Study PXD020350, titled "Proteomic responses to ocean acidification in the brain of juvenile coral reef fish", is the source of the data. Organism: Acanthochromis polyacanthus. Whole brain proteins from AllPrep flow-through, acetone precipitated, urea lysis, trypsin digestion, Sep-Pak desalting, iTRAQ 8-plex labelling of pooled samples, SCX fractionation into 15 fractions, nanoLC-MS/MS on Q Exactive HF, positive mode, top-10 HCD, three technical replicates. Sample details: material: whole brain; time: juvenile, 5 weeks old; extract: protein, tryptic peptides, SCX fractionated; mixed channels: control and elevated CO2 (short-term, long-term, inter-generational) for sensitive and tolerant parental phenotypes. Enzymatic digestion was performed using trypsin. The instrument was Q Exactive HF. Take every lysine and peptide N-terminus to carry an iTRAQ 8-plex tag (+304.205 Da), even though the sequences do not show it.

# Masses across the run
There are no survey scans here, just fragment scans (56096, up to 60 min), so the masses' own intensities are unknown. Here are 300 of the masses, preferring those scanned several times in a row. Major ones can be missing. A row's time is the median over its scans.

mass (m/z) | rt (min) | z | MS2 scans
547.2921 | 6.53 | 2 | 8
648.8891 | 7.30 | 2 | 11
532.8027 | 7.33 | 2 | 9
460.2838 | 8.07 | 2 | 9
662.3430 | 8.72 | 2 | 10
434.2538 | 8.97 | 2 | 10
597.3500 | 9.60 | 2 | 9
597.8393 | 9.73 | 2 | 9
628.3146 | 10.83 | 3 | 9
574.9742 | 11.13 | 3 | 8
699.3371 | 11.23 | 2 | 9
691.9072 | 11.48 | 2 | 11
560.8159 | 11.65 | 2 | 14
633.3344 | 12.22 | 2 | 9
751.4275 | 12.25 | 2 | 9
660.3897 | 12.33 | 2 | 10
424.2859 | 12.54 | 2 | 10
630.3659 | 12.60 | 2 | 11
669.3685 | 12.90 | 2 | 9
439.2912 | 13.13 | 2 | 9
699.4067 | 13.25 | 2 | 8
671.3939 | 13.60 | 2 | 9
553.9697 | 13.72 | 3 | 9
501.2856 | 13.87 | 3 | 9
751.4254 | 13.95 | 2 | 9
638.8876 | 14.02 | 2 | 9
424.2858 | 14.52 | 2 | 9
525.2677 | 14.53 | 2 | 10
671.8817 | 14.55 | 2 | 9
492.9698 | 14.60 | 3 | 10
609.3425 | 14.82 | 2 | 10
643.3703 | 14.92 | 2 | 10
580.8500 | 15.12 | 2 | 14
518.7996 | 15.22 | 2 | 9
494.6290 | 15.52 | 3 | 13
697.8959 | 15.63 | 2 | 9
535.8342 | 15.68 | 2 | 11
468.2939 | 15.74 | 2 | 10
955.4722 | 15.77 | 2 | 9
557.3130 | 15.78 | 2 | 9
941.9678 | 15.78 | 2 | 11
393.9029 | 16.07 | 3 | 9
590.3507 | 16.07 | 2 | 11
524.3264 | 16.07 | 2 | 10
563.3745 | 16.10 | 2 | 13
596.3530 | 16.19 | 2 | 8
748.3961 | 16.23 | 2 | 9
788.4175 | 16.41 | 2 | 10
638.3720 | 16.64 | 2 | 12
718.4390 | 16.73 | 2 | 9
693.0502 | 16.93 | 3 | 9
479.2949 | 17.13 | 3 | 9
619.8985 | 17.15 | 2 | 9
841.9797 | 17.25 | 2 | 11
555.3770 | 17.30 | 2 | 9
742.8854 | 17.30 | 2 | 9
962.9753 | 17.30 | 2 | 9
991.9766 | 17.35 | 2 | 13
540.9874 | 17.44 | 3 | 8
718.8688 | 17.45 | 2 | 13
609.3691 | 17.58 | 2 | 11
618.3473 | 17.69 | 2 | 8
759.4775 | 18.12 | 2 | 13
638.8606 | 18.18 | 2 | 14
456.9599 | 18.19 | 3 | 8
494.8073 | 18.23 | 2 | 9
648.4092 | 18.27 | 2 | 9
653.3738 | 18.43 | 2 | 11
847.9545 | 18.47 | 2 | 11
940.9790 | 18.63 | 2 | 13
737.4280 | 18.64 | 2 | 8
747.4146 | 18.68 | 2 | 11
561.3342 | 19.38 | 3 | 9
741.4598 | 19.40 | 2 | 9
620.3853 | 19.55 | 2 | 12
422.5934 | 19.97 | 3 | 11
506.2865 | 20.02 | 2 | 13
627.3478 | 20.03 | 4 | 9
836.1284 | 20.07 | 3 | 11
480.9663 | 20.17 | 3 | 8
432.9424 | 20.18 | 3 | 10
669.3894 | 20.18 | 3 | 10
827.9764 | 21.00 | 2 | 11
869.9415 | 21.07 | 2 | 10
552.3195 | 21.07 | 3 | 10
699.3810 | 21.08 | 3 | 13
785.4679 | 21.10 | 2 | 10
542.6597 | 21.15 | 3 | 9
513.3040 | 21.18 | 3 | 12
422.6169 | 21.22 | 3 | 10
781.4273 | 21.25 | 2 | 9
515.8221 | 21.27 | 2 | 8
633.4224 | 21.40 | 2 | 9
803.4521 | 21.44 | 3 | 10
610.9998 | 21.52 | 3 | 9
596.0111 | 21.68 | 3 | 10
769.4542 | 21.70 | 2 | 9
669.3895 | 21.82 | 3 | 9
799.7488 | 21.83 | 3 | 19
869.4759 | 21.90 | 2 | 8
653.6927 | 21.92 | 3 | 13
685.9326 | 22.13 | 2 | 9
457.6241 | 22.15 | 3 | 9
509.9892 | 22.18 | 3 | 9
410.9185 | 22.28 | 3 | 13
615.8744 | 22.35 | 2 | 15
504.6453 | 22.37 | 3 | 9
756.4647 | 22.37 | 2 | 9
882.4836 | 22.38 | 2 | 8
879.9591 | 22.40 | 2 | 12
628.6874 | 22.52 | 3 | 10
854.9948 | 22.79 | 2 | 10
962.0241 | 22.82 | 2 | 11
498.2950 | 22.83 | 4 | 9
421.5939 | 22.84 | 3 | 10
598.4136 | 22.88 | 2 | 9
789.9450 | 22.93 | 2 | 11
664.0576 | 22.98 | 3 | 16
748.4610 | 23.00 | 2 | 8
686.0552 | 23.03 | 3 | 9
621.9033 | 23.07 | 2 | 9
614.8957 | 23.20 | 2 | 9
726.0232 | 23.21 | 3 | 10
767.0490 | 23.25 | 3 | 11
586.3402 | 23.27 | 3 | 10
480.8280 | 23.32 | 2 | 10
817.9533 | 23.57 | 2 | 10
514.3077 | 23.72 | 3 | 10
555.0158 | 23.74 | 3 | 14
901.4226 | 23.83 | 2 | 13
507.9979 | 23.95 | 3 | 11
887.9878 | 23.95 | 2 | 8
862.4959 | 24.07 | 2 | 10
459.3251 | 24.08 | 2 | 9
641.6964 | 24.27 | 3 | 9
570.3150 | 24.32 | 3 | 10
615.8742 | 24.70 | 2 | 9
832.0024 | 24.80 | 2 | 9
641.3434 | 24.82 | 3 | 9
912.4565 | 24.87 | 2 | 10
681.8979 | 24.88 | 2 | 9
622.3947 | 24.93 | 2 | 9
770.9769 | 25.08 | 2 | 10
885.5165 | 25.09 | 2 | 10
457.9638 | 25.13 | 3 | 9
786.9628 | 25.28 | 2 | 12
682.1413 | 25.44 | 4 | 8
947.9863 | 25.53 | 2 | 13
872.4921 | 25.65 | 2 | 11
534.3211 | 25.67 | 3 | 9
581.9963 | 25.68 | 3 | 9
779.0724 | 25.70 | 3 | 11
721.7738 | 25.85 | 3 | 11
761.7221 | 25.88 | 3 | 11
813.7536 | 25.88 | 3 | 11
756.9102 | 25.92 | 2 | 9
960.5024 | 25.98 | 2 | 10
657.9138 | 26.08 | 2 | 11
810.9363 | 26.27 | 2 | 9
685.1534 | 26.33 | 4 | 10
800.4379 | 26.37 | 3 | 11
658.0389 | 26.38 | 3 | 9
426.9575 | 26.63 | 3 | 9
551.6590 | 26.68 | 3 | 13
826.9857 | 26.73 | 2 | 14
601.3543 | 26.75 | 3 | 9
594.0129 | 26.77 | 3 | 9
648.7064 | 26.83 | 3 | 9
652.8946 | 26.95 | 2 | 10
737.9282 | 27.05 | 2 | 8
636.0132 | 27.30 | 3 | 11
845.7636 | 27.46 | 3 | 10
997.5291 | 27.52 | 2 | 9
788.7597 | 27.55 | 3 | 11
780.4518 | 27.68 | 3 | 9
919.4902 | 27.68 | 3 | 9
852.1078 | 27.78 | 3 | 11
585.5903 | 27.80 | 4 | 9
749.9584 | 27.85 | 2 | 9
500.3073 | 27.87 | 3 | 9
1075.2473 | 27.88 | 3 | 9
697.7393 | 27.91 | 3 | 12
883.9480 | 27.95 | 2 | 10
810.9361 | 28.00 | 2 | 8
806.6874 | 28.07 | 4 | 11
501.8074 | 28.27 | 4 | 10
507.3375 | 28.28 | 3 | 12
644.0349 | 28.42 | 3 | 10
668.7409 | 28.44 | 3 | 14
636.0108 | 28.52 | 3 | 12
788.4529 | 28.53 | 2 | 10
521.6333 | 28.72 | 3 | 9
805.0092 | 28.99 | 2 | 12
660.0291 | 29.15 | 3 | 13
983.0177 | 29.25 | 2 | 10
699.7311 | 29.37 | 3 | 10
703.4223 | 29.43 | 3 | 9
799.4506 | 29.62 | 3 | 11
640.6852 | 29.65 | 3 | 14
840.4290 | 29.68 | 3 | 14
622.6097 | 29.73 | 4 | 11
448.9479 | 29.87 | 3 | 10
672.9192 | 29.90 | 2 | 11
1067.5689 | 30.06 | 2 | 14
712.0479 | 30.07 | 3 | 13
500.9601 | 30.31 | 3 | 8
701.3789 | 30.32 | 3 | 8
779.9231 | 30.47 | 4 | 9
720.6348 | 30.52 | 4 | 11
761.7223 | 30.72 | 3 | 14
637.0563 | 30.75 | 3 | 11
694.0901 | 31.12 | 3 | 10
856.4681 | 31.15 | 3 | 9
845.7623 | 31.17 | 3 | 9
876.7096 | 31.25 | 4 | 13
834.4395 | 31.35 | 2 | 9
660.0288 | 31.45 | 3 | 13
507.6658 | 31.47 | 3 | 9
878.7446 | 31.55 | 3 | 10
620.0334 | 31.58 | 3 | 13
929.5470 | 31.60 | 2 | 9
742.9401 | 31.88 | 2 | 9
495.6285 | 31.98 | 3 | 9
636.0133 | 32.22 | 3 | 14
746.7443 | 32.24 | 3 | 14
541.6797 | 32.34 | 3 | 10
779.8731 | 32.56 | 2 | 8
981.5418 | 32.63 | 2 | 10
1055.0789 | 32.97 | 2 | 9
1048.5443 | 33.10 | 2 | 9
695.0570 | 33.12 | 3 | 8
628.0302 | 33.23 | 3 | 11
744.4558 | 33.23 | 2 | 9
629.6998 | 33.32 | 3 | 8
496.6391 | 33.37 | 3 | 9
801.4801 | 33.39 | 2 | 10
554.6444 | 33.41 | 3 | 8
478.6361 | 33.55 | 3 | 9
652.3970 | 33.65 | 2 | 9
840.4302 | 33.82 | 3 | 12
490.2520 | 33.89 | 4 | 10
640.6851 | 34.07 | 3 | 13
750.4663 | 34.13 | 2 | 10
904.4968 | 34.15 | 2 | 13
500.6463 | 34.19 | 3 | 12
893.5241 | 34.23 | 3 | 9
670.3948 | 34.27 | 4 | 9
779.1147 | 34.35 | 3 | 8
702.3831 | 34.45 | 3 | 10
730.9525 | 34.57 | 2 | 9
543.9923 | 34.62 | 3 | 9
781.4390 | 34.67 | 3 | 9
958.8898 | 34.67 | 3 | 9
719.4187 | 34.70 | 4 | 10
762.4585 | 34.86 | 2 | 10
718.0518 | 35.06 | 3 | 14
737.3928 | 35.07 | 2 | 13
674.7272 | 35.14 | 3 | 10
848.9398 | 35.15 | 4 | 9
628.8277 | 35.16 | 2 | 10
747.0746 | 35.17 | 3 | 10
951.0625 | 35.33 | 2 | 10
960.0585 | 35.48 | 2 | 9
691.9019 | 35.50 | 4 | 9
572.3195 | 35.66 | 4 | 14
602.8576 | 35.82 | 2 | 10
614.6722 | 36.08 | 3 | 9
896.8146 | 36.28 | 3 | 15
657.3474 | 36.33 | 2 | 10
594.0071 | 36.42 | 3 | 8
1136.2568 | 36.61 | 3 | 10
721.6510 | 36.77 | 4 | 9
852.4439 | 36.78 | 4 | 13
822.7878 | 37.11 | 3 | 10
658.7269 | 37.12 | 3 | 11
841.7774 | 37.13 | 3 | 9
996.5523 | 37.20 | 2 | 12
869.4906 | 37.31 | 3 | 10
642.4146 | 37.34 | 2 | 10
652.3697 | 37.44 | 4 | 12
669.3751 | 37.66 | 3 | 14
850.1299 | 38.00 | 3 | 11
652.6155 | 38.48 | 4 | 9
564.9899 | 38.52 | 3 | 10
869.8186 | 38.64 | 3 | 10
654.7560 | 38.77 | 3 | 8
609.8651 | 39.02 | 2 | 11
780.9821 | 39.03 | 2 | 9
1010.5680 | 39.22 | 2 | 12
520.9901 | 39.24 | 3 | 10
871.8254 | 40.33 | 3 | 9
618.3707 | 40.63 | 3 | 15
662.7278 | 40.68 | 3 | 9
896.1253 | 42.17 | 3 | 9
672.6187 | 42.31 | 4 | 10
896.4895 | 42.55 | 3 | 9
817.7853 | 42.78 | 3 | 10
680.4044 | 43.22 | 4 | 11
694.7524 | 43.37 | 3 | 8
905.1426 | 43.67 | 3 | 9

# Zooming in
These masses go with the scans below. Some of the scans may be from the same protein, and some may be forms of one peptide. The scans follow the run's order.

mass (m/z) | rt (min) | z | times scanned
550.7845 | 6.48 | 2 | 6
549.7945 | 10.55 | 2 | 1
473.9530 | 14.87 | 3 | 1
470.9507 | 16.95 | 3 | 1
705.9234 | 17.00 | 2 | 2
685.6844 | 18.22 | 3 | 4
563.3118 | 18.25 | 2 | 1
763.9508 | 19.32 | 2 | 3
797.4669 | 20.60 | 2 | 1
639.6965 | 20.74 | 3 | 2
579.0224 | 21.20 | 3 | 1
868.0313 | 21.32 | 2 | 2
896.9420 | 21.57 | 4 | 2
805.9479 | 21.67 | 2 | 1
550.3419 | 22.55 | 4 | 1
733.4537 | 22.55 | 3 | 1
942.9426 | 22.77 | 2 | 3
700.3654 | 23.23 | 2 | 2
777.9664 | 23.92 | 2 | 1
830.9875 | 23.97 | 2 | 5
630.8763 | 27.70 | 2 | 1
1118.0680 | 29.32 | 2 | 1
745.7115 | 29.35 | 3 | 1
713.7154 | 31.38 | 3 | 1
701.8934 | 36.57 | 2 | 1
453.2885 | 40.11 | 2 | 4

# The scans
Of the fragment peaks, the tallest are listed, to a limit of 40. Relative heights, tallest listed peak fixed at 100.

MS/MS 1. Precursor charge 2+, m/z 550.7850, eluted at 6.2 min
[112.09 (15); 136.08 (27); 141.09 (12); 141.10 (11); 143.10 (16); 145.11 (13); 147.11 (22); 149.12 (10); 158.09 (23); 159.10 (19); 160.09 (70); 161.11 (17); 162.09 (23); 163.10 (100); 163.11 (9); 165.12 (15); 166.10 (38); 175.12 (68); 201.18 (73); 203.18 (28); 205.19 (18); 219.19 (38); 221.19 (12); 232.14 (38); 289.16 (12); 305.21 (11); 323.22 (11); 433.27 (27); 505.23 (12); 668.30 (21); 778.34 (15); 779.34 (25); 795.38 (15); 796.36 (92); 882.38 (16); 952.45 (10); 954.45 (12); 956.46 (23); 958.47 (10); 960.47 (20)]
Assignment: QYGSEGR (confident)
Fragment assignments:
* 175.12 = y1
* 232.14 = y2
* 136.08 = Y immonium
* 433.27 = b1
* 158.09 = y1-NH3
* 668.30 = y6
* 112.09 = R-NH3 immonium
* 505.23 = y5

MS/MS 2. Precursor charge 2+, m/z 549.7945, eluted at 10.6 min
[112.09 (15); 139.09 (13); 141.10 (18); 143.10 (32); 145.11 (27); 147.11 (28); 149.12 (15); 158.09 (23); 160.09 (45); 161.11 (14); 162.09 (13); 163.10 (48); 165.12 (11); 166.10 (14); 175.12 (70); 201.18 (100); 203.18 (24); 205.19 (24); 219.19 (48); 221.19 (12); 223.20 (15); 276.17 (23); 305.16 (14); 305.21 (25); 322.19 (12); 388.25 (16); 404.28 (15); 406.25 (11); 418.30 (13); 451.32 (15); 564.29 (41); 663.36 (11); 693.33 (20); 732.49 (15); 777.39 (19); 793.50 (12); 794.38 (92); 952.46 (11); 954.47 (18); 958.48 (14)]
Assignment: TEGANFR (confident)
Fragment assignments:
* 175.12 = y1
* 564.29 = y5
* 305.21 = whole tag
* 158.09 = y1-NH3
* 693.33 = y6
* 777.39 = b5
* 112.09 = R-NH3 immonium
* 305.16 = y2-NH3
* 322.19 = y2
* 663.36 = b4
* 406.25 = b1

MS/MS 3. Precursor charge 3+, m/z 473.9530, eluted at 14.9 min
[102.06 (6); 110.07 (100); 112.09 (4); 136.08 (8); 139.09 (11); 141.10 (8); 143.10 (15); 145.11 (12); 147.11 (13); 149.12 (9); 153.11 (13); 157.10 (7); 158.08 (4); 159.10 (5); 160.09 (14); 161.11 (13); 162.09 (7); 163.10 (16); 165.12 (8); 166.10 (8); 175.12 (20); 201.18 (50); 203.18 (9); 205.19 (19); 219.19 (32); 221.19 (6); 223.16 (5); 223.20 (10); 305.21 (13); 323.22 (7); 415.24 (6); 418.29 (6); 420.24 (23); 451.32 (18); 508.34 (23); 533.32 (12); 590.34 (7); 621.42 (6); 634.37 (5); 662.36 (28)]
Assignment: DLEHIGK (confident)
Fragment assignments:
* 110.07 = H immonium
* 662.36 = b3
* 420.24 = b1
* 508.34 = y2
* 451.32 = y1
* 305.21 = whole tag
* 533.32 = b2
* 621.42 = y3
* 102.06 = E immonium
* 634.37 = a3

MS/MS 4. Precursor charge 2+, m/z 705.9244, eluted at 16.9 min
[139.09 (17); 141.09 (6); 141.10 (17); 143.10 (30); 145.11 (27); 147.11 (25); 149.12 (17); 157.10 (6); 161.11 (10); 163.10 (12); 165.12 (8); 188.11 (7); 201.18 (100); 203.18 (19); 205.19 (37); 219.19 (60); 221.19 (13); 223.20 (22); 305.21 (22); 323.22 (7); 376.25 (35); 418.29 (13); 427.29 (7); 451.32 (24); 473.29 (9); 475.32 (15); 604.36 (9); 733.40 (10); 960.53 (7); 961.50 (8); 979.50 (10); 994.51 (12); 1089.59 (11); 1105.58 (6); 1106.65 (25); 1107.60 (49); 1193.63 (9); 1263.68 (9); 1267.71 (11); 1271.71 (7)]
Assignment: AVEELNK (fairly confident)
Fragment assignments:
* 376.25 = b1
* 451.32 = y1
* 305.21 = whole tag
* 475.32 = b2
* 733.40 = b4
* 604.36 = b3
* 960.53 = b6

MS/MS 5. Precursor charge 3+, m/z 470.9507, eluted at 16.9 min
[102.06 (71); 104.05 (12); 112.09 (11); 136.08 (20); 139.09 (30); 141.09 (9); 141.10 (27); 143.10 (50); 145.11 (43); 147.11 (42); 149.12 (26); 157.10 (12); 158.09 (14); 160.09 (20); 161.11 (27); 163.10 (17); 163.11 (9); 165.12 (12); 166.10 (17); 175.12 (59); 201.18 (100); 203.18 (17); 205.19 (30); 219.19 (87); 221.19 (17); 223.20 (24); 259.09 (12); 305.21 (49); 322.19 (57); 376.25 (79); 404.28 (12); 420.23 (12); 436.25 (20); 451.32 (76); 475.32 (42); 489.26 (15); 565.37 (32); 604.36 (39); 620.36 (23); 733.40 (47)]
The same neutral mass as scan 4, in a different charge state and at about the same time. Shared peaks include that scan's b1, b2, b3, b4 and y1.
Assignment: AVEELNK (confident)
Fragment assignments:
* 376.25 = b1
* 451.32 = y1
* 102.06 = E immonium
* 305.21 = whole tag
* 733.40 = b4
* 475.32 = b2
* 604.36 = b3
* 565.37 = y2

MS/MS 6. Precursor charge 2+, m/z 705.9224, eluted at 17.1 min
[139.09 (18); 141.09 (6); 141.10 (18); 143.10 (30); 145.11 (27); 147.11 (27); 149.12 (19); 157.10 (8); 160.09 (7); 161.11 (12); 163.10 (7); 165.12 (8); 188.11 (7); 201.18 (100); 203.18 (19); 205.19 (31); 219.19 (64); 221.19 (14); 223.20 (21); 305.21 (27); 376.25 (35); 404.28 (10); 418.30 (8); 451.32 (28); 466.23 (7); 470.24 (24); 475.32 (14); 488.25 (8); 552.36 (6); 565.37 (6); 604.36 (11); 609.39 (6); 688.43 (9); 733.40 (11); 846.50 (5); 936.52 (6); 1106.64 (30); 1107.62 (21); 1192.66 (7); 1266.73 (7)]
The same neutral mass as scan 5, in a different charge state and at about the same time. The peaks in common include scan 5's b1, b2, b3, b4, y1 and y2.
Assignment: AVEELNK (confident)
Fragment assignments:
* 376.25 = b1
* 451.32 = y1
* 305.21 = whole tag
* 475.32 = b2
* 604.36 = b3
* 733.40 = b4
* 936.52 = y5
* 565.37 = y2
* 846.50 = b5

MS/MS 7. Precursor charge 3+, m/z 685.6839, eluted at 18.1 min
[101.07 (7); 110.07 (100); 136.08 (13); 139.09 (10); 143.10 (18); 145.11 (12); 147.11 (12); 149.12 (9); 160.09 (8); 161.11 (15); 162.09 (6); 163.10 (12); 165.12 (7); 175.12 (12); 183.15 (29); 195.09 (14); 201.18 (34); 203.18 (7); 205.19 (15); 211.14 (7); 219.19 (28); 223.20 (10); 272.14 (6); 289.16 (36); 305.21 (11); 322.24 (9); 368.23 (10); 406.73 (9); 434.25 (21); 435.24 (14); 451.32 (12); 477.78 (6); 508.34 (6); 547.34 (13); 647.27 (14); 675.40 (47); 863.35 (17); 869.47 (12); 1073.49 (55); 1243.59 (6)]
Assignment: ELQHGIPITDENDNR (confident)
Fragment assignments:
* 110.07 = H immonium
* 1073.49 = y9
* 675.40 = b3
* 289.16 = y2
* 183.15 = internal-IP-CO
* 434.25 = b1
* 863.35 = y7
* 435.24 = b5²⁺
* 647.27 = y5
* 195.09 = internal-HG
* 547.34 = b2
* 175.12 = y1
* 869.47 = b5
* 305.21 = whole tag
* 406.73 = b4²⁺
* 101.07 = Q immonium
* 211.14 = internal-IP
* 272.14 = y2-NH3
* 1243.59 = y11

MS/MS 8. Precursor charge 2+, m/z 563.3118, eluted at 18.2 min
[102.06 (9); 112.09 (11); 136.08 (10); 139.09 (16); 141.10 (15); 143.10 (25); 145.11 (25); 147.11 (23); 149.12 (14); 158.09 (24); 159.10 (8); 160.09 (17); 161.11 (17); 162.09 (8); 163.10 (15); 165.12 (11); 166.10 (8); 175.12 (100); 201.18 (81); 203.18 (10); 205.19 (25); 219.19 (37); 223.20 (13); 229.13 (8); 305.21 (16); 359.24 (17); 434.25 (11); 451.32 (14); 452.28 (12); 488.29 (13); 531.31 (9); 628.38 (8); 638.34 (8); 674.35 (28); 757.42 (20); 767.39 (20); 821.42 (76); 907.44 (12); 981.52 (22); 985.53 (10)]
Assignment: FGEEIAR (confident)
Fragment assignments:
* 175.12 = y1
* 674.35 = y6
* 158.09 = y1-NH3
* 767.39 = b4
* 359.24 = y3
* 488.29 = y4
* 452.28 = b1
* 112.09 = R-NH3 immonium
* 102.06 = E immonium
* 638.34 = b3
* 229.13 = y2-NH3

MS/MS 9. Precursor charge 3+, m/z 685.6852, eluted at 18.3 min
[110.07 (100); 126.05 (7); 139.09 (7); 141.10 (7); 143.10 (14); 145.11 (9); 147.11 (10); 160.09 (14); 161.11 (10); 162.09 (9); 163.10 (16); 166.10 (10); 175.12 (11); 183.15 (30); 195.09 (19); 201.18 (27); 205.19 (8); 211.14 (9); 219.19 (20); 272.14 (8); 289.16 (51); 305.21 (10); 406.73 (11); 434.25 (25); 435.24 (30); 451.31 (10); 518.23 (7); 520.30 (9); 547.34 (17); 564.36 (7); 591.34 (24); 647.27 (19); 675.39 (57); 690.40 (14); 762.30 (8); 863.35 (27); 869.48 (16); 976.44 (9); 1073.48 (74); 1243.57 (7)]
Same precursor as scan 7 and at about the same time. Recurring here: that scan's b4²⁺, b5, b5²⁺, y1, y2, y5, y7 and y9.
Assignment: ELQHGIPITDENDNR (confident)
Fragment assignments:
* 110.07 = H immonium
* 1073.48 = y9
* 675.39 = b3
* 289.16 = y2
* 183.15 = internal-IP-CO
* 435.24 = b5²⁺
* 863.35 = y7
* 434.25 = b1
* 647.27 = y5
* 195.09 = internal-HG
* 547.34 = b2
* 869.48 = b5
* 406.73 = b4²⁺
* 175.12 = y1
* 305.21 = whole tag
* 211.14 = internal-IP
* 976.44 = y8
* 762.30 = y6
* 272.14 = y2-NH3
* 518.23 = y4

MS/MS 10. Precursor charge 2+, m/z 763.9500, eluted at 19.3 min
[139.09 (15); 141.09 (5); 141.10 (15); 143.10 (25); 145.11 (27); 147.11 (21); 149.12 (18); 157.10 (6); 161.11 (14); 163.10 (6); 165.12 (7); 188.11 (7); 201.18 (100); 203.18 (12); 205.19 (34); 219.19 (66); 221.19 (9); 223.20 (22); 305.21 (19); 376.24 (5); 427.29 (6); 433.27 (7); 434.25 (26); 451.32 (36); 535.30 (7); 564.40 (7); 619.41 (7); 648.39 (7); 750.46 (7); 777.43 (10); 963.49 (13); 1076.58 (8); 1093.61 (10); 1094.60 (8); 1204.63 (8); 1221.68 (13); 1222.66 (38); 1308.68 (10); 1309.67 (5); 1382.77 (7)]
Assignment: ETLEGEIK (confident)
Fragment assignments:
* 451.32 = y1
* 434.25 = b1
* 305.21 = whole tag
* 963.49 = b6
* 777.43 = b4
* 1076.58 = b7
* 648.39 = b3
* 535.30 = b2
* 564.40 = y2
* 750.46 = y4

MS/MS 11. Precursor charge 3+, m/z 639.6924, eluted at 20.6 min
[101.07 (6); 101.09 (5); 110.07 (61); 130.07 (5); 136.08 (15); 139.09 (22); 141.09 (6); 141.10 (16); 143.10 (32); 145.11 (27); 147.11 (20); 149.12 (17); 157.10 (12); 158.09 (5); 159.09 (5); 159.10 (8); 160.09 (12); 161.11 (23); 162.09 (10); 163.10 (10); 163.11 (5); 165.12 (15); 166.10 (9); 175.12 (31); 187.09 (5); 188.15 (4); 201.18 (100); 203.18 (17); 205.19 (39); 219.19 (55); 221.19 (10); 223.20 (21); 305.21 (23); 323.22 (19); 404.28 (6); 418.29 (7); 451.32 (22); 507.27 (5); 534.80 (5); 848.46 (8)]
Assignment: TKDDIVEFANR with an M+1 precursor (tentative)
Fragment assignments:
* 175.12 = y1
* 305.21 = whole tag
* 848.46 = y7
* 534.80 = b4²⁺
* 158.09 = y1-NH3
* 507.27 = y4

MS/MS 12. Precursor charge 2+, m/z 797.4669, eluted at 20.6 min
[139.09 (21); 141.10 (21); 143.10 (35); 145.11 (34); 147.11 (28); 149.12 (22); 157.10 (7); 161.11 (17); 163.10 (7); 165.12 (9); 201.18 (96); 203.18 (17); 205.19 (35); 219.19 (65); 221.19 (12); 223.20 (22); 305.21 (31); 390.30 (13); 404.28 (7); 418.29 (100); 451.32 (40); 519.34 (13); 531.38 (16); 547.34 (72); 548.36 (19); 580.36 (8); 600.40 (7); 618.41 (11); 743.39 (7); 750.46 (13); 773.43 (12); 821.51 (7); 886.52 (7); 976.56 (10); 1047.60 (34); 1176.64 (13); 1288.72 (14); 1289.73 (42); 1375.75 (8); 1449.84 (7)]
Assignment: LEPELQEK (confident)
Fragment assignments:
* 418.29 = b1
* 547.34 = b2
* 451.32 = y1
* 1047.60 = y6
* 305.21 = whole tag
* 519.34 = a2
* 390.30 = a1
* 1176.64 = y7
* 773.43 = b4
* 580.36 = y2
* 886.52 = b5
* 821.51 = y4

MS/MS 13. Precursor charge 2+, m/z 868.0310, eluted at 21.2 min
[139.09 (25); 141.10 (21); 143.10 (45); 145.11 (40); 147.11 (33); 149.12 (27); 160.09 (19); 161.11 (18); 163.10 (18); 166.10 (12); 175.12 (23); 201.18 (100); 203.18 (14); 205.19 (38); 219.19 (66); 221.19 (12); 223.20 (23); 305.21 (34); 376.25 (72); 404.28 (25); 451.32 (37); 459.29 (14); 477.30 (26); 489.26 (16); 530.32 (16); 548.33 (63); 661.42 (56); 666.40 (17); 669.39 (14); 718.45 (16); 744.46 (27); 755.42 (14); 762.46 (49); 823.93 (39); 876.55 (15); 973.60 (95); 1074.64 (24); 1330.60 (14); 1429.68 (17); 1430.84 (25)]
Assignment: ATAITPPLSQK (confident)
Fragment assignments:
* 973.60 = y6
* 376.25 = b1
* 548.33 = b3
* 661.42 = b4
* 762.46 = b5
* 451.32 = y1
* 305.21 = whole tag
* 744.46 = b5-H2O
* 477.30 = b2
* 1074.64 = y7
* 666.40 = y3
* 530.32 = b3-H2O
* 876.55 = y5
* 459.29 = b2-H2O

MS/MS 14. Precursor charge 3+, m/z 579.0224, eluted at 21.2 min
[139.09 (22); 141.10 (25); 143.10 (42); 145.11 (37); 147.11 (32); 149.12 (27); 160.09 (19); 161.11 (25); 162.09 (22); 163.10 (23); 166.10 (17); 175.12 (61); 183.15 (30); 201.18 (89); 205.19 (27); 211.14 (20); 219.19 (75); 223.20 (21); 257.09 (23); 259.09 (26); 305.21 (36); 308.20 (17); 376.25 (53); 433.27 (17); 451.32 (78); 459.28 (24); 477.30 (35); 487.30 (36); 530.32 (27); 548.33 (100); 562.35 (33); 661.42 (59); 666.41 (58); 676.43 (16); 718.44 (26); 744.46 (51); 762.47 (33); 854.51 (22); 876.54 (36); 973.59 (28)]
The same neutral mass as scan 13, at another charge and at about the same time. The peaks in common include scan 13's b2, b3, b4, b5, y1, y3, y5 and y6.
Assignment: ATAITPPLSQK (confident)
Fragment assignments:
* 548.33 = b3
* 451.32 = y1
* 661.42 = b4
* 666.41 = y3
* 376.25 = b1
* 744.46 = b5-H2O
* 487.30 = y6²⁺
* 876.54 = y5
* 305.21 = whole tag
* 477.30 = b2
* 562.35 = y2-NH3
* 762.47 = b5
* 183.15 = internal-PL-CO
* 973.59 = y6
* 530.32 = b3-H2O
* 459.28 = b2-H2O
* 211.14 = internal-PL
* 308.20 = internal-PPL

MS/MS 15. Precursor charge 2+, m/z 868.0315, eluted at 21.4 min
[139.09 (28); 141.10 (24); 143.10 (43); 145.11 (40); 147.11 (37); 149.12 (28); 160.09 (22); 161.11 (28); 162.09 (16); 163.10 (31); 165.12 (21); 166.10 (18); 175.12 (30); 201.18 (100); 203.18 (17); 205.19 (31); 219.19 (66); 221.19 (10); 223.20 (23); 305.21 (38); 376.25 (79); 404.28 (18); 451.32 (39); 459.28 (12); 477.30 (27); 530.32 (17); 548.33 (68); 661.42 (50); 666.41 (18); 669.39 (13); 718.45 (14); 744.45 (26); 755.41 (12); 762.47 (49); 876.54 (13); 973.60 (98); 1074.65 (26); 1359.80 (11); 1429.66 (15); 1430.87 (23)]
Same precursor as scan 13 and at about the same time. Recurring here: scan 13's b3, b4, b5, y1, y3, y5, y6 and y7.
Assignment: ATAITPPLSQK (confident)
Fragment assignments:
* 973.60 = y6
* 376.25 = b1
* 548.33 = b3
* 661.42 = b4
* 762.47 = b5
* 451.32 = y1
* 305.21 = whole tag
* 477.30 = b2
* 744.45 = b5-H2O
* 1074.65 = y7
* 666.41 = y3
* 530.32 = b3-H2O
* 876.54 = y5
* 459.28 = b2-H2O
* 1359.80 = y10

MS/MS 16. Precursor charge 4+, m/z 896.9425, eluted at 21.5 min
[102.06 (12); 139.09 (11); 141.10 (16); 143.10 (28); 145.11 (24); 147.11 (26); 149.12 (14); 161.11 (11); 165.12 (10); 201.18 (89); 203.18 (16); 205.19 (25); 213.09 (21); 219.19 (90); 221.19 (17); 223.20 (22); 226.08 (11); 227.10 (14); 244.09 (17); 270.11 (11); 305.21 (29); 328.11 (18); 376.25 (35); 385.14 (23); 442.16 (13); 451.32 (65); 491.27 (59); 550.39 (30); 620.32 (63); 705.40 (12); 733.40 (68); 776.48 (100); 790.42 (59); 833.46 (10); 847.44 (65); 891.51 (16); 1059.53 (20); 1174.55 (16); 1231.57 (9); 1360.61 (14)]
Assignment: ADELGGPDDGENEEEDVGEKDPEVK (confident)
Fragment assignments:
* 776.48 = y4
* 733.40 = b4
* 847.44 = b6
* 451.32 = y1
* 620.32 = b3
* 790.42 = b5
* 491.27 = b2
* 376.25 = b1
* 550.39 = y2
* 305.21 = whole tag
* 385.14 = internal-GPDD
* 213.09 = internal-PD
* 1059.53 = b8
* 328.11 = internal-PDD
* 244.09 = internal-EN
* 891.51 = y5
* 1174.55 = b9
* 1360.61 = b11
* 227.10 = internal-PE
* 102.06 = E immonium
* 705.40 = a4
* 270.11 = internal-GPD
* 226.08 = internal-EN-H2O
* 1231.57 = b10

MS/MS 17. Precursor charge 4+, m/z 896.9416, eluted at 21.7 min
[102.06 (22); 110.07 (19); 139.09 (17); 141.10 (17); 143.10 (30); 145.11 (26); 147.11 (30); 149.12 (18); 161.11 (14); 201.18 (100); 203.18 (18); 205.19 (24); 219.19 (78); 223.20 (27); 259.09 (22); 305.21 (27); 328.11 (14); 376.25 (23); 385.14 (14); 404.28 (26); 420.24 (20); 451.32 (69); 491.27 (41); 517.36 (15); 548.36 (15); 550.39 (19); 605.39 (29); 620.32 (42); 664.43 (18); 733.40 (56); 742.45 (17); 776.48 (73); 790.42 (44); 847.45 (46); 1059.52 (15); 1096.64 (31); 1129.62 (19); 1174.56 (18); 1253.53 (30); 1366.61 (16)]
The same precursor as scan 16 and at about the same time. Recurring here: scan 16's b4, b5, b6, b8, b9, y1, y2 and y4.
Assignment: ADELGGPDDGENEEEDVGEKDPEVK (fairly confident)
Fragment assignments:
* 776.48 = y4
* 451.32 = y1
* 733.40 = b4
* 847.45 = b6
* 790.42 = b5
* 620.32 = b3
* 491.27 = b2
* 305.21 = whole tag
* 376.25 = b1
* 102.06 = E immonium
* 550.39 = y2
* 1174.56 = b9
* 1059.52 = b8
* 385.14 = internal-GPDD
* 328.11 = internal-PDD

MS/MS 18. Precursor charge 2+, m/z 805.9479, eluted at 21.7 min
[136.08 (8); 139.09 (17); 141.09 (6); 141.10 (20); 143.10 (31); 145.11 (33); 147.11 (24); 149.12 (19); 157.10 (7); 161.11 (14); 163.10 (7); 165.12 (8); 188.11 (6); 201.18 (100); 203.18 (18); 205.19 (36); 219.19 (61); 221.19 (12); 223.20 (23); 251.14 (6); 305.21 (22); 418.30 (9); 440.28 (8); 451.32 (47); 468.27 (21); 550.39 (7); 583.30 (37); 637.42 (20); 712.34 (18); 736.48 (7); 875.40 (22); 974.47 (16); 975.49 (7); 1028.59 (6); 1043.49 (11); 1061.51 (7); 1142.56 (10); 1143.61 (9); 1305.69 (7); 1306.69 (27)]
Assignment: YDEYVSVK (confident)
Fragment assignments:
* 451.32 = y1
* 583.30 = b2
* 305.21 = whole tag
* 875.40 = b4
* 468.27 = b1
* 637.42 = y3
* 712.34 = b3
* 974.47 = b5
* 1043.49 = b6-H2O
* 1142.56 = b7-H2O
* 1143.61 = y7
* 440.28 = a1
* 136.08 = Y immonium
* 1061.51 = b6
* 736.48 = y4
* 550.39 = y2
* 1028.59 = y6

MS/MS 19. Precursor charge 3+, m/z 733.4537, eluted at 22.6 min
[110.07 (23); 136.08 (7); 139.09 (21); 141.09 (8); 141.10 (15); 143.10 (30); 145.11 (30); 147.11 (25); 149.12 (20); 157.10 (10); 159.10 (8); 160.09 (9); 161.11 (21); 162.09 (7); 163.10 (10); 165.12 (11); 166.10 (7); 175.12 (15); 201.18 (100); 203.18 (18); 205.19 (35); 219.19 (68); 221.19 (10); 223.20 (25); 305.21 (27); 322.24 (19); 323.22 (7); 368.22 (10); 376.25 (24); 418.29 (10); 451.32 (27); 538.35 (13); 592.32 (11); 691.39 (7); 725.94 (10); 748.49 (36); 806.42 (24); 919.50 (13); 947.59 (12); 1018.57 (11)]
Assignment: ASEVDLVKPLSK (confident)
Fragment assignments:
* 748.49 = y4
* 451.32 = y1
* 305.21 = whole tag
* 376.25 = b1
* 806.42 = b5
* 919.50 = b6
* 538.35 = y2
* 592.32 = b3
* 1018.57 = b7
* 725.94 = b8²⁺
* 691.39 = b4

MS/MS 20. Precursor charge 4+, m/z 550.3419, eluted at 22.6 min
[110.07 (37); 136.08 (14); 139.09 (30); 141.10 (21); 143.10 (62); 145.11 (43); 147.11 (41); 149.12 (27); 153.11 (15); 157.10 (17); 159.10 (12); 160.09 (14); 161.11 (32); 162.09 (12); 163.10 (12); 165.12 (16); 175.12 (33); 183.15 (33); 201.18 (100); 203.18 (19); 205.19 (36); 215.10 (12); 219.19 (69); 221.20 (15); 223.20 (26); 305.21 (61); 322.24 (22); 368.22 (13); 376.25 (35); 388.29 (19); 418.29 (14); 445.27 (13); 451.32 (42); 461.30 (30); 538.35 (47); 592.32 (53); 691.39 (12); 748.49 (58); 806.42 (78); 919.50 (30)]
The same neutral mass as scan 19, at another charge and at about the same time. Shared peaks include scan 19's b1, b3, b4, b5, b6, y1, y2 and y4.
Assignment: ASEVDLVKPLSK (confident)
Fragment assignments:
* 806.42 = b5
* 305.21 = whole tag
* 748.49 = y4
* 592.32 = b3
* 538.35 = y2
* 451.32 = y1
* 376.25 = b1
* 919.50 = b6
* 445.27 = b2-H2O
* 691.39 = b4

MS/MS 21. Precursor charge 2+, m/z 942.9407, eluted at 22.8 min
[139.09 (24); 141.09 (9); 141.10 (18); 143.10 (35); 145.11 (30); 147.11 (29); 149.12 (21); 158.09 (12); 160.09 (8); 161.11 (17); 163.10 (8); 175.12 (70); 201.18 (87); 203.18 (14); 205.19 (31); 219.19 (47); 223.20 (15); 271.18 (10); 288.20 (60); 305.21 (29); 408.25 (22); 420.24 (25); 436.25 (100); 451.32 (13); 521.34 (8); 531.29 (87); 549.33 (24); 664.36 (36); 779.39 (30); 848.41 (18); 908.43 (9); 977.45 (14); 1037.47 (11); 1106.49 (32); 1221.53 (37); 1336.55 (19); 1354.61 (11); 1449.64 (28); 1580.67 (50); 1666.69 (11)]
Assignment: MLDDEETTDNELR (confident)
Fragment assignments:
* 436.25 = b1
* 531.29 = y4
* 175.12 = y1
* 288.20 = y2
* 1580.67 = b11-NH3
* 1221.53 = y10
* 664.36 = b3
* 1106.49 = y9
* 779.39 = b4
* 305.21 = whole tag
* 1449.64 = y12
* 549.33 = b2
* 408.25 = a1
* 1336.55 = y11
* 848.41 = y7
* 977.45 = y8
* 158.09 = y1-NH3
* 1037.47 = b6
* 1354.61 = b9
* 271.18 = y2-NH3
* 908.43 = b5
* 521.34 = a2

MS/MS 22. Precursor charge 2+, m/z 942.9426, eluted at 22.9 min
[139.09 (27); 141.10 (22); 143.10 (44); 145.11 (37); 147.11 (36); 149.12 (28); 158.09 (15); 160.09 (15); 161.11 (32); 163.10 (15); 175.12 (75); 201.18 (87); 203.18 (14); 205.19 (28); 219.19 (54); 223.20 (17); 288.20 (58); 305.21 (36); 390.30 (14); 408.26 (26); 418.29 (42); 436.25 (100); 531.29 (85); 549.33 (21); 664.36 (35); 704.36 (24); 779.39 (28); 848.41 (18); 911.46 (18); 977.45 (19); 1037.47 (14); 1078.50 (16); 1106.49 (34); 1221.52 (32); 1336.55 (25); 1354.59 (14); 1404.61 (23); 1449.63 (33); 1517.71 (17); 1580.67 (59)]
Same precursor as scan 21 and at about the same time. The peaks in common include that scan's y2, y4, y7, y8, y9, y10, y11 and y12.
Assignment: MLDDEETTDNELR (confident)
Fragment assignments:
* 436.25 = b1
* 531.29 = y4
* 175.12 = y1
* 1580.67 = b11-NH3
* 288.20 = y2
* 305.21 = whole tag
* 664.36 = b3
* 1106.49 = y9
* 1449.63 = y12
* 1221.52 = y10
* 779.39 = b4
* 408.26 = a1
* 1336.55 = y11
* 549.33 = b2
* 977.45 = y8
* 848.41 = y7
* 158.09 = y1-NH3
* 1037.47 = b6
* 1354.59 = b9

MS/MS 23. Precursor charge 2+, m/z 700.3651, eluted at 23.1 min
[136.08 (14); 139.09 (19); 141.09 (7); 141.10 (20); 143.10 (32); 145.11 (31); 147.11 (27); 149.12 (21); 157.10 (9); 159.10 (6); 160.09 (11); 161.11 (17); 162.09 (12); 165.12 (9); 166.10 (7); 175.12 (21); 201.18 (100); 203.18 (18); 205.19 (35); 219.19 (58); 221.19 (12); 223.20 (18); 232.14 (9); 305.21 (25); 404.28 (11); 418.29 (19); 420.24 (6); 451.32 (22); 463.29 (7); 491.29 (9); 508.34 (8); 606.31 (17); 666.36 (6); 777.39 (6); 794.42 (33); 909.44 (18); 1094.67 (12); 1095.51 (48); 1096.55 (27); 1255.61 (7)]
Assignment: WDQSTFVGR (confident)
Fragment assignments:
* 794.42 = y7
* 305.21 = whole tag
* 175.12 = y1
* 909.44 = y8
* 606.31 = b2
* 491.29 = b1
* 232.14 = y2
* 463.29 = a1
* 666.36 = y6
* 777.39 = y7-NH3

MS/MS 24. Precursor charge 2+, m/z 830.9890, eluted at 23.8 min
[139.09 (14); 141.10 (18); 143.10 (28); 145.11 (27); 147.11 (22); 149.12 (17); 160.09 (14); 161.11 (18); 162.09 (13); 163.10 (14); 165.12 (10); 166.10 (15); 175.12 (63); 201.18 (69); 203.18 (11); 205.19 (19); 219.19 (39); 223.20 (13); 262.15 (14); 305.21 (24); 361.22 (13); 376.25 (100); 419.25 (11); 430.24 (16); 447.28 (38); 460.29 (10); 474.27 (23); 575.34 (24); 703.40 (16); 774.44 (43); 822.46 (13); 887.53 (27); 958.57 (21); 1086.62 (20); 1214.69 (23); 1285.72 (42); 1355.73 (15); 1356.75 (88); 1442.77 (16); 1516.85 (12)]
Assignment: AAQQAISQVVVSR (confident)
Fragment assignments:
* 376.25 = b1
* 175.12 = y1
* 774.44 = b5
* 1285.72 = y12
* 447.28 = b2
* 887.53 = b6
* 575.34 = b3
* 305.21 = whole tag
* 1214.69 = y11
* 958.57 = y9
* 1086.62 = y10
* 703.40 = b4
* 262.15 = y2
* 361.22 = y3
* 460.29 = y4

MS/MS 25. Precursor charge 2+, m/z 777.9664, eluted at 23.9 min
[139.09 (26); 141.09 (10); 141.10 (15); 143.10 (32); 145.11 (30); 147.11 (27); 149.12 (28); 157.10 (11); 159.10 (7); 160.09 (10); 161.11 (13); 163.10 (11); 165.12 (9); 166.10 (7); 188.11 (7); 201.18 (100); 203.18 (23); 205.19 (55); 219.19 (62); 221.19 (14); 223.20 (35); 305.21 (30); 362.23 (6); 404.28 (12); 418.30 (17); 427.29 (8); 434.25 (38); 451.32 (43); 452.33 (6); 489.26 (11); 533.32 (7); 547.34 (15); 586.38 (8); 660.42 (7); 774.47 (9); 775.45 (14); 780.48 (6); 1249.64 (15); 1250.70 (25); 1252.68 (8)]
Assignment: EILDESLK (leaning) / ELIDLSEK (doubtful)
Another sequence also explains some of the peaks.
Fragment assignments for the leading candidate:
* 451.32 = y1
* 434.25 = b1
* 305.21 = whole tag
* 547.34 = b2
* 775.45 = b4
* 660.42 = b3
* 780.48 = y4

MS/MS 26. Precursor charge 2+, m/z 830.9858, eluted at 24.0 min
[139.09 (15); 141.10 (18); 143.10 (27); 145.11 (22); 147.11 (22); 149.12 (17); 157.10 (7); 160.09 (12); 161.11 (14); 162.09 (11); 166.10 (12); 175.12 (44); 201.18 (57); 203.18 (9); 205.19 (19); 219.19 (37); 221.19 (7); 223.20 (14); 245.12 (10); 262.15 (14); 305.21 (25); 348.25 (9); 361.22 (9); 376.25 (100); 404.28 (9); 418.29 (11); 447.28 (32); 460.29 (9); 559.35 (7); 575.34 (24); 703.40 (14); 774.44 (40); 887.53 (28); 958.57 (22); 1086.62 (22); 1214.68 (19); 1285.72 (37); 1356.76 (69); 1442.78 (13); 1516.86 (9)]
The same precursor as scan 24 and at about the same time. The peaks in common include that scan's y1, y2, y3, y4, y9, y10, y11 and y12.
Assignment: AAQQAISQVVVSR (confident)
Fragment assignments:
* 376.25 = b1
* 175.12 = y1
* 774.44 = b5
* 1285.72 = y12
* 447.28 = b2
* 887.53 = b6
* 305.21 = whole tag
* 575.34 = b3
* 1086.62 = y10
* 958.57 = y9
* 1214.68 = y11
* 703.40 = b4
* 262.15 = y2
* 245.12 = y2-NH3
* 348.25 = a1
* 361.22 = y3
* 460.29 = y4
* 559.35 = y5

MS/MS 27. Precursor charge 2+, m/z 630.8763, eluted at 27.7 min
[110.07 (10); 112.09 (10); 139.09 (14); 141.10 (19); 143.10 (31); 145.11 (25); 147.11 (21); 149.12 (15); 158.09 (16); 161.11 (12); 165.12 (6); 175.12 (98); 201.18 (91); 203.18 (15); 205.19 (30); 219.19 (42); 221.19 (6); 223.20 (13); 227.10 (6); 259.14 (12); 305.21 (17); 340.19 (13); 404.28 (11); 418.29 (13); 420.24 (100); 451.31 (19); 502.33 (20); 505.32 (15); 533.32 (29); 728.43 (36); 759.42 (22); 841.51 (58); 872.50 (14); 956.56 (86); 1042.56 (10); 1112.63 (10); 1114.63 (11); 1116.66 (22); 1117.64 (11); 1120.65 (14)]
Assignment: DLPELLTR (confident)
Fragment assignments:
* 420.24 = b1
* 175.12 = y1
* 841.51 = y7
* 728.43 = y6
* 533.32 = b2
* 759.42 = b4
* 502.33 = y4
* 305.21 = whole tag
* 158.09 = y1-NH3
* 505.32 = a2
* 872.50 = b5
* 340.19 = internal-LPE
* 259.14 = y2-NH3
* 112.09 = R-NH3 immonium
* 227.10 = internal-PE

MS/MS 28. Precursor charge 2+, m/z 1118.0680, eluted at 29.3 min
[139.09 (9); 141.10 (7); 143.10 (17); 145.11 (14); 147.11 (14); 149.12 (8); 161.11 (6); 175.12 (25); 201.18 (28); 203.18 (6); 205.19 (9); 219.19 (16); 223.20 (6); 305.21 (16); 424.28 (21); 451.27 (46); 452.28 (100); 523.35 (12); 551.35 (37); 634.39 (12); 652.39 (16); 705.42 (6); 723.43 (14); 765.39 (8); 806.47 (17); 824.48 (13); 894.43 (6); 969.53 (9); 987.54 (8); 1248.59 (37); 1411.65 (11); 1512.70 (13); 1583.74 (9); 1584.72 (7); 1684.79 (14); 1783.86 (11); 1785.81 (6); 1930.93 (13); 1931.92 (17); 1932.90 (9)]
Assignment: FVTATYPAGEEQADYLR (confident)
Fragment assignments:
* 452.28 = b1
* 451.27 = y3
* 1248.59 = y11
* 551.35 = b2
* 175.12 = y1
* 424.28 = a1
* 806.47 = b5-H2O
* 652.39 = b3
* 723.43 = b4
* 1684.79 = y15
* 824.48 = b5
* 1930.93 = b15-NH3
* 1512.70 = y13
* 523.35 = a2
* 634.39 = b3-H2O
* 1783.86 = y16
* 1411.65 = y12
* 1583.74 = y14
* 969.53 = b6-H2O
* 765.39 = y6
* 987.54 = b6
* 705.42 = b4-H2O
* 894.43 = y7

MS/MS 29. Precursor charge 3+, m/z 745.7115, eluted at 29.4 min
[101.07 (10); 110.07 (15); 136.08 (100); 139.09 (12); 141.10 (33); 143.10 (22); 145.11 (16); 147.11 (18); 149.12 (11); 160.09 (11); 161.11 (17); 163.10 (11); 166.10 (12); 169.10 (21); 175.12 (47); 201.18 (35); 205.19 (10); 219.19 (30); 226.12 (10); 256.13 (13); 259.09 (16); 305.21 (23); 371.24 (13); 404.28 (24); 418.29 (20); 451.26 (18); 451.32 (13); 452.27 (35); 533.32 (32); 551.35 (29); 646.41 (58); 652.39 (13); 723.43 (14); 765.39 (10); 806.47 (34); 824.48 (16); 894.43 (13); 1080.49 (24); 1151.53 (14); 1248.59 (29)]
Same neutral mass as scan 28, at another charge and at about the same time. Recurring here: scan 28's b2, b3, b4, b5, y1, y6, y7 and y11.
Assignment: FVTATYPAGEEQADYLR (confident)
Fragment assignments:
* 136.08 = Y immonium
* 175.12 = y1
* 452.27 = b1
* 806.47 = b5-H2O
* 141.10 = internal-PA-CO
* 551.35 = b2
* 1248.59 = y11
* 1080.49 = y9
* 169.10 = internal-PA
* 824.48 = b5
* 259.09 = internal-EE
* 723.43 = b4
* 1151.53 = y10
* 652.39 = b3
* 894.43 = y7
* 765.39 = y6
* 101.07 = Q immonium
* 226.12 = internal-PAG

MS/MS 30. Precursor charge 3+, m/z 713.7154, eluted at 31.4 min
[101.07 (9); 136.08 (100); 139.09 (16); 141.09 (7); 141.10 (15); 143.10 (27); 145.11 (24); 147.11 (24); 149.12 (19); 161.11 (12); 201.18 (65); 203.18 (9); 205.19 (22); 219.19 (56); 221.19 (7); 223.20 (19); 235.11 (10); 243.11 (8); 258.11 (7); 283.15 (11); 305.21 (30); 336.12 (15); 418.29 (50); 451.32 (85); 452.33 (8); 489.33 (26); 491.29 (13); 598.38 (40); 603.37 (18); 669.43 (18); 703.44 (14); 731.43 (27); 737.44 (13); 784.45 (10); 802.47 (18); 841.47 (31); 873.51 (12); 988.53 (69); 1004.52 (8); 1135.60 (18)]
Assignment: LANQAADFYGDAFK (confident)
Fragment assignments:
* 136.08 = Y immonium
* 451.32 = y1
* 988.53 = b7
* 418.29 = b1
* 598.38 = y2
* 841.47 = y5
* 305.21 = whole tag
* 731.43 = b4
* 489.33 = b2
* 1135.60 = b8
* 603.37 = b3
* 802.47 = b5
* 669.43 = y3
* 336.12 = internal-YGD
* 873.51 = b6
* 784.45 = y4
* 101.07 = Q immonium
* 243.11 = internal-NQ
* 1004.52 = y6
* 258.11 = internal-AAD

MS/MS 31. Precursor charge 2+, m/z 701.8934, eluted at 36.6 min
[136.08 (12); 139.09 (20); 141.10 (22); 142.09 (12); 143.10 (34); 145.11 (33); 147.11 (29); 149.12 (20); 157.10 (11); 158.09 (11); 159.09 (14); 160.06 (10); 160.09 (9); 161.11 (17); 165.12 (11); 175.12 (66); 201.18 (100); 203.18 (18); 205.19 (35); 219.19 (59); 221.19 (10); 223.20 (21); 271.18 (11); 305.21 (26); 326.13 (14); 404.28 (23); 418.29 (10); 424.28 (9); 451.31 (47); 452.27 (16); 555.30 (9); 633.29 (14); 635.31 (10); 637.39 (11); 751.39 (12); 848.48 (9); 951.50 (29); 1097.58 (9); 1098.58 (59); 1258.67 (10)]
Assignment: FSLFAGGMLR (fairly confident)
Fragment assignments:
* 175.12 = y1
* 951.50 = y9
* 305.21 = whole tag
* 751.39 = y7
* 271.18 = y2-NH3
* 158.09 = y1-NH3
* 1097.58 = b8-H2O
* 424.28 = a1

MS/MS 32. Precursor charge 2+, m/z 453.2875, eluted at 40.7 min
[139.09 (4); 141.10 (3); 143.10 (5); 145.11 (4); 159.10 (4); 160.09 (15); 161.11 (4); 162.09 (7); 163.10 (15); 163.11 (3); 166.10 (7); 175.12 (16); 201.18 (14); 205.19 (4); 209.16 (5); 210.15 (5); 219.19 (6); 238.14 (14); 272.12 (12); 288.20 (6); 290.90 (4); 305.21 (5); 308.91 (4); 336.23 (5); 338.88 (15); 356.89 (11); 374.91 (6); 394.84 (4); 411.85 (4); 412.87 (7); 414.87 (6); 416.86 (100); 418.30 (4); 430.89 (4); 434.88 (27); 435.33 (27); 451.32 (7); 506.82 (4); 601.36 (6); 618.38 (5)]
Assignment: no reliable match

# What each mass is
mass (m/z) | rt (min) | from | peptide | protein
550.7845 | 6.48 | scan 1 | QYGSEGR | Transmembrane p24 trafficking protein 9 (A0A3Q1FCX8)
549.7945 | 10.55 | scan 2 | TEGANFR | Programmed cell death 6-interacting protein (A0A3Q1FN14)
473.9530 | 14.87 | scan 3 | DLEHIGK | Programmed cell death 6-interacting protein (A0A3Q1FN14)
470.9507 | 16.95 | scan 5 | AVEELNK | Programmed cell death 6-interacting protein (A0A3Q1FN14)
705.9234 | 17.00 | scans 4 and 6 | AVEELNK | Programmed cell death 6-interacting protein (A0A3Q1FN14)
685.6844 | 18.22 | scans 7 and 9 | ELQHGIPITDENDNR | Sidoreflexin (A0A3Q1EZ85)
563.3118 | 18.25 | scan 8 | FGEEIAR | Programmed cell death 6-interacting protein (A0A3Q1FN14)
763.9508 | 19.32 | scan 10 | ETLEGEIK | Programmed cell death 6-interacting protein (A0A3Q1FN14)
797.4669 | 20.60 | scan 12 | LEPELQEK | Sidoreflexin (A0A3Q1EZ85)
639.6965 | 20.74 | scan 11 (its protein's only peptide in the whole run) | TKDDIVEFANR with an M+1 precursor (only a guess) | protein disulfide-isomerase (A0A3Q1E9F7), if the peptide is right (rests on one peptide)
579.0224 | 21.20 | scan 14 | ATAITPPLSQK | Programmed cell death 6-interacting protein (A0A3Q1FN14)
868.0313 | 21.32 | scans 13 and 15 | ATAITPPLSQK | Programmed cell death 6-interacting protein (A0A3Q1FN14)
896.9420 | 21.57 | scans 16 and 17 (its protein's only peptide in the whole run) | ADELGGPDDGENEEEDVGEKDPEVK | protein disulfide-isomerase (A0A3Q1E9F7) (rests on one peptide)
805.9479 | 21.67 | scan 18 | YDEYVSVK | Programmed cell death 6-interacting protein (A0A3Q1FN14)
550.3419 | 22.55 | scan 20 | ASEVDLVKPLSK | Programmed cell death 6-interacting protein (A0A3Q1FN14)
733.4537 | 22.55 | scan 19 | ASEVDLVKPLSK | Programmed cell death 6-interacting protein (A0A3Q1FN14)
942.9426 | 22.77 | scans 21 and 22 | MLDDEETTDNELR | Programmed cell death 6-interacting protein (A0A3Q1FN14)
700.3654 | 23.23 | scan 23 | WDQSTFVGR | Sidoreflexin (A0A3Q1EZ85)
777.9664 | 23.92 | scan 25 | EILDESLK (uncertain) | Programmed cell death 6-interacting protein (A0A3Q1FN14), if the peptide is right
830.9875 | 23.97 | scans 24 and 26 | AAQQAISQVVVSR | Sidoreflexin (A0A3Q1EZ85)
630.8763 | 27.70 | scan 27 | DLPELLTR | Programmed cell death 6-interacting protein (A0A3Q1FN14)
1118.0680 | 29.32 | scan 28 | FVTATYPAGEEQADYLR | Programmed cell death 6-interacting protein (A0A3Q1FN14)
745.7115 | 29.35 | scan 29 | FVTATYPAGEEQADYLR | Programmed cell death 6-interacting protein (A0A3Q1FN14)
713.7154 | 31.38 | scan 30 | LANQAADFYGDAFK | Programmed cell death 6-interacting protein (A0A3Q1FN14)
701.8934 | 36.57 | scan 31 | FSLFAGGMLR | Transmembrane p24 trafficking protein 9 (A0A3Q1FCX8)
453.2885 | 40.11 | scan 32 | unlabelled | -

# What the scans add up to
- Scans 1 and 31: 2 peptides of Transmembrane p24 trafficking protein 9 (A0A3Q1FCX8). These scans cover residues 91-97 and 119-128 of its 271 residues.
- Scans 2, 3, 4, 5, 6, 8, 10, 13, 14, 15, 18, 19, 20, 21, 22, 27, 28, 29 and 30: 12 peptides of Programmed cell death 6-interacting protein (A0A3Q1FN14). These scans cover residues 12-47, 215-228, 274-280, 295-302, 332-338, 344-354, 443-450, 461-473, 494-500 and 571-578 of its 867 residues. Scan 25 may belong here too.
- Scans 7, 9, 12, 23, 24 and 26: 4 peptides of Sidoreflexin (A0A3Q1EZ85). These scans cover residues 16-24, 200-214, 221-233 and 298-305 of its 322 residues.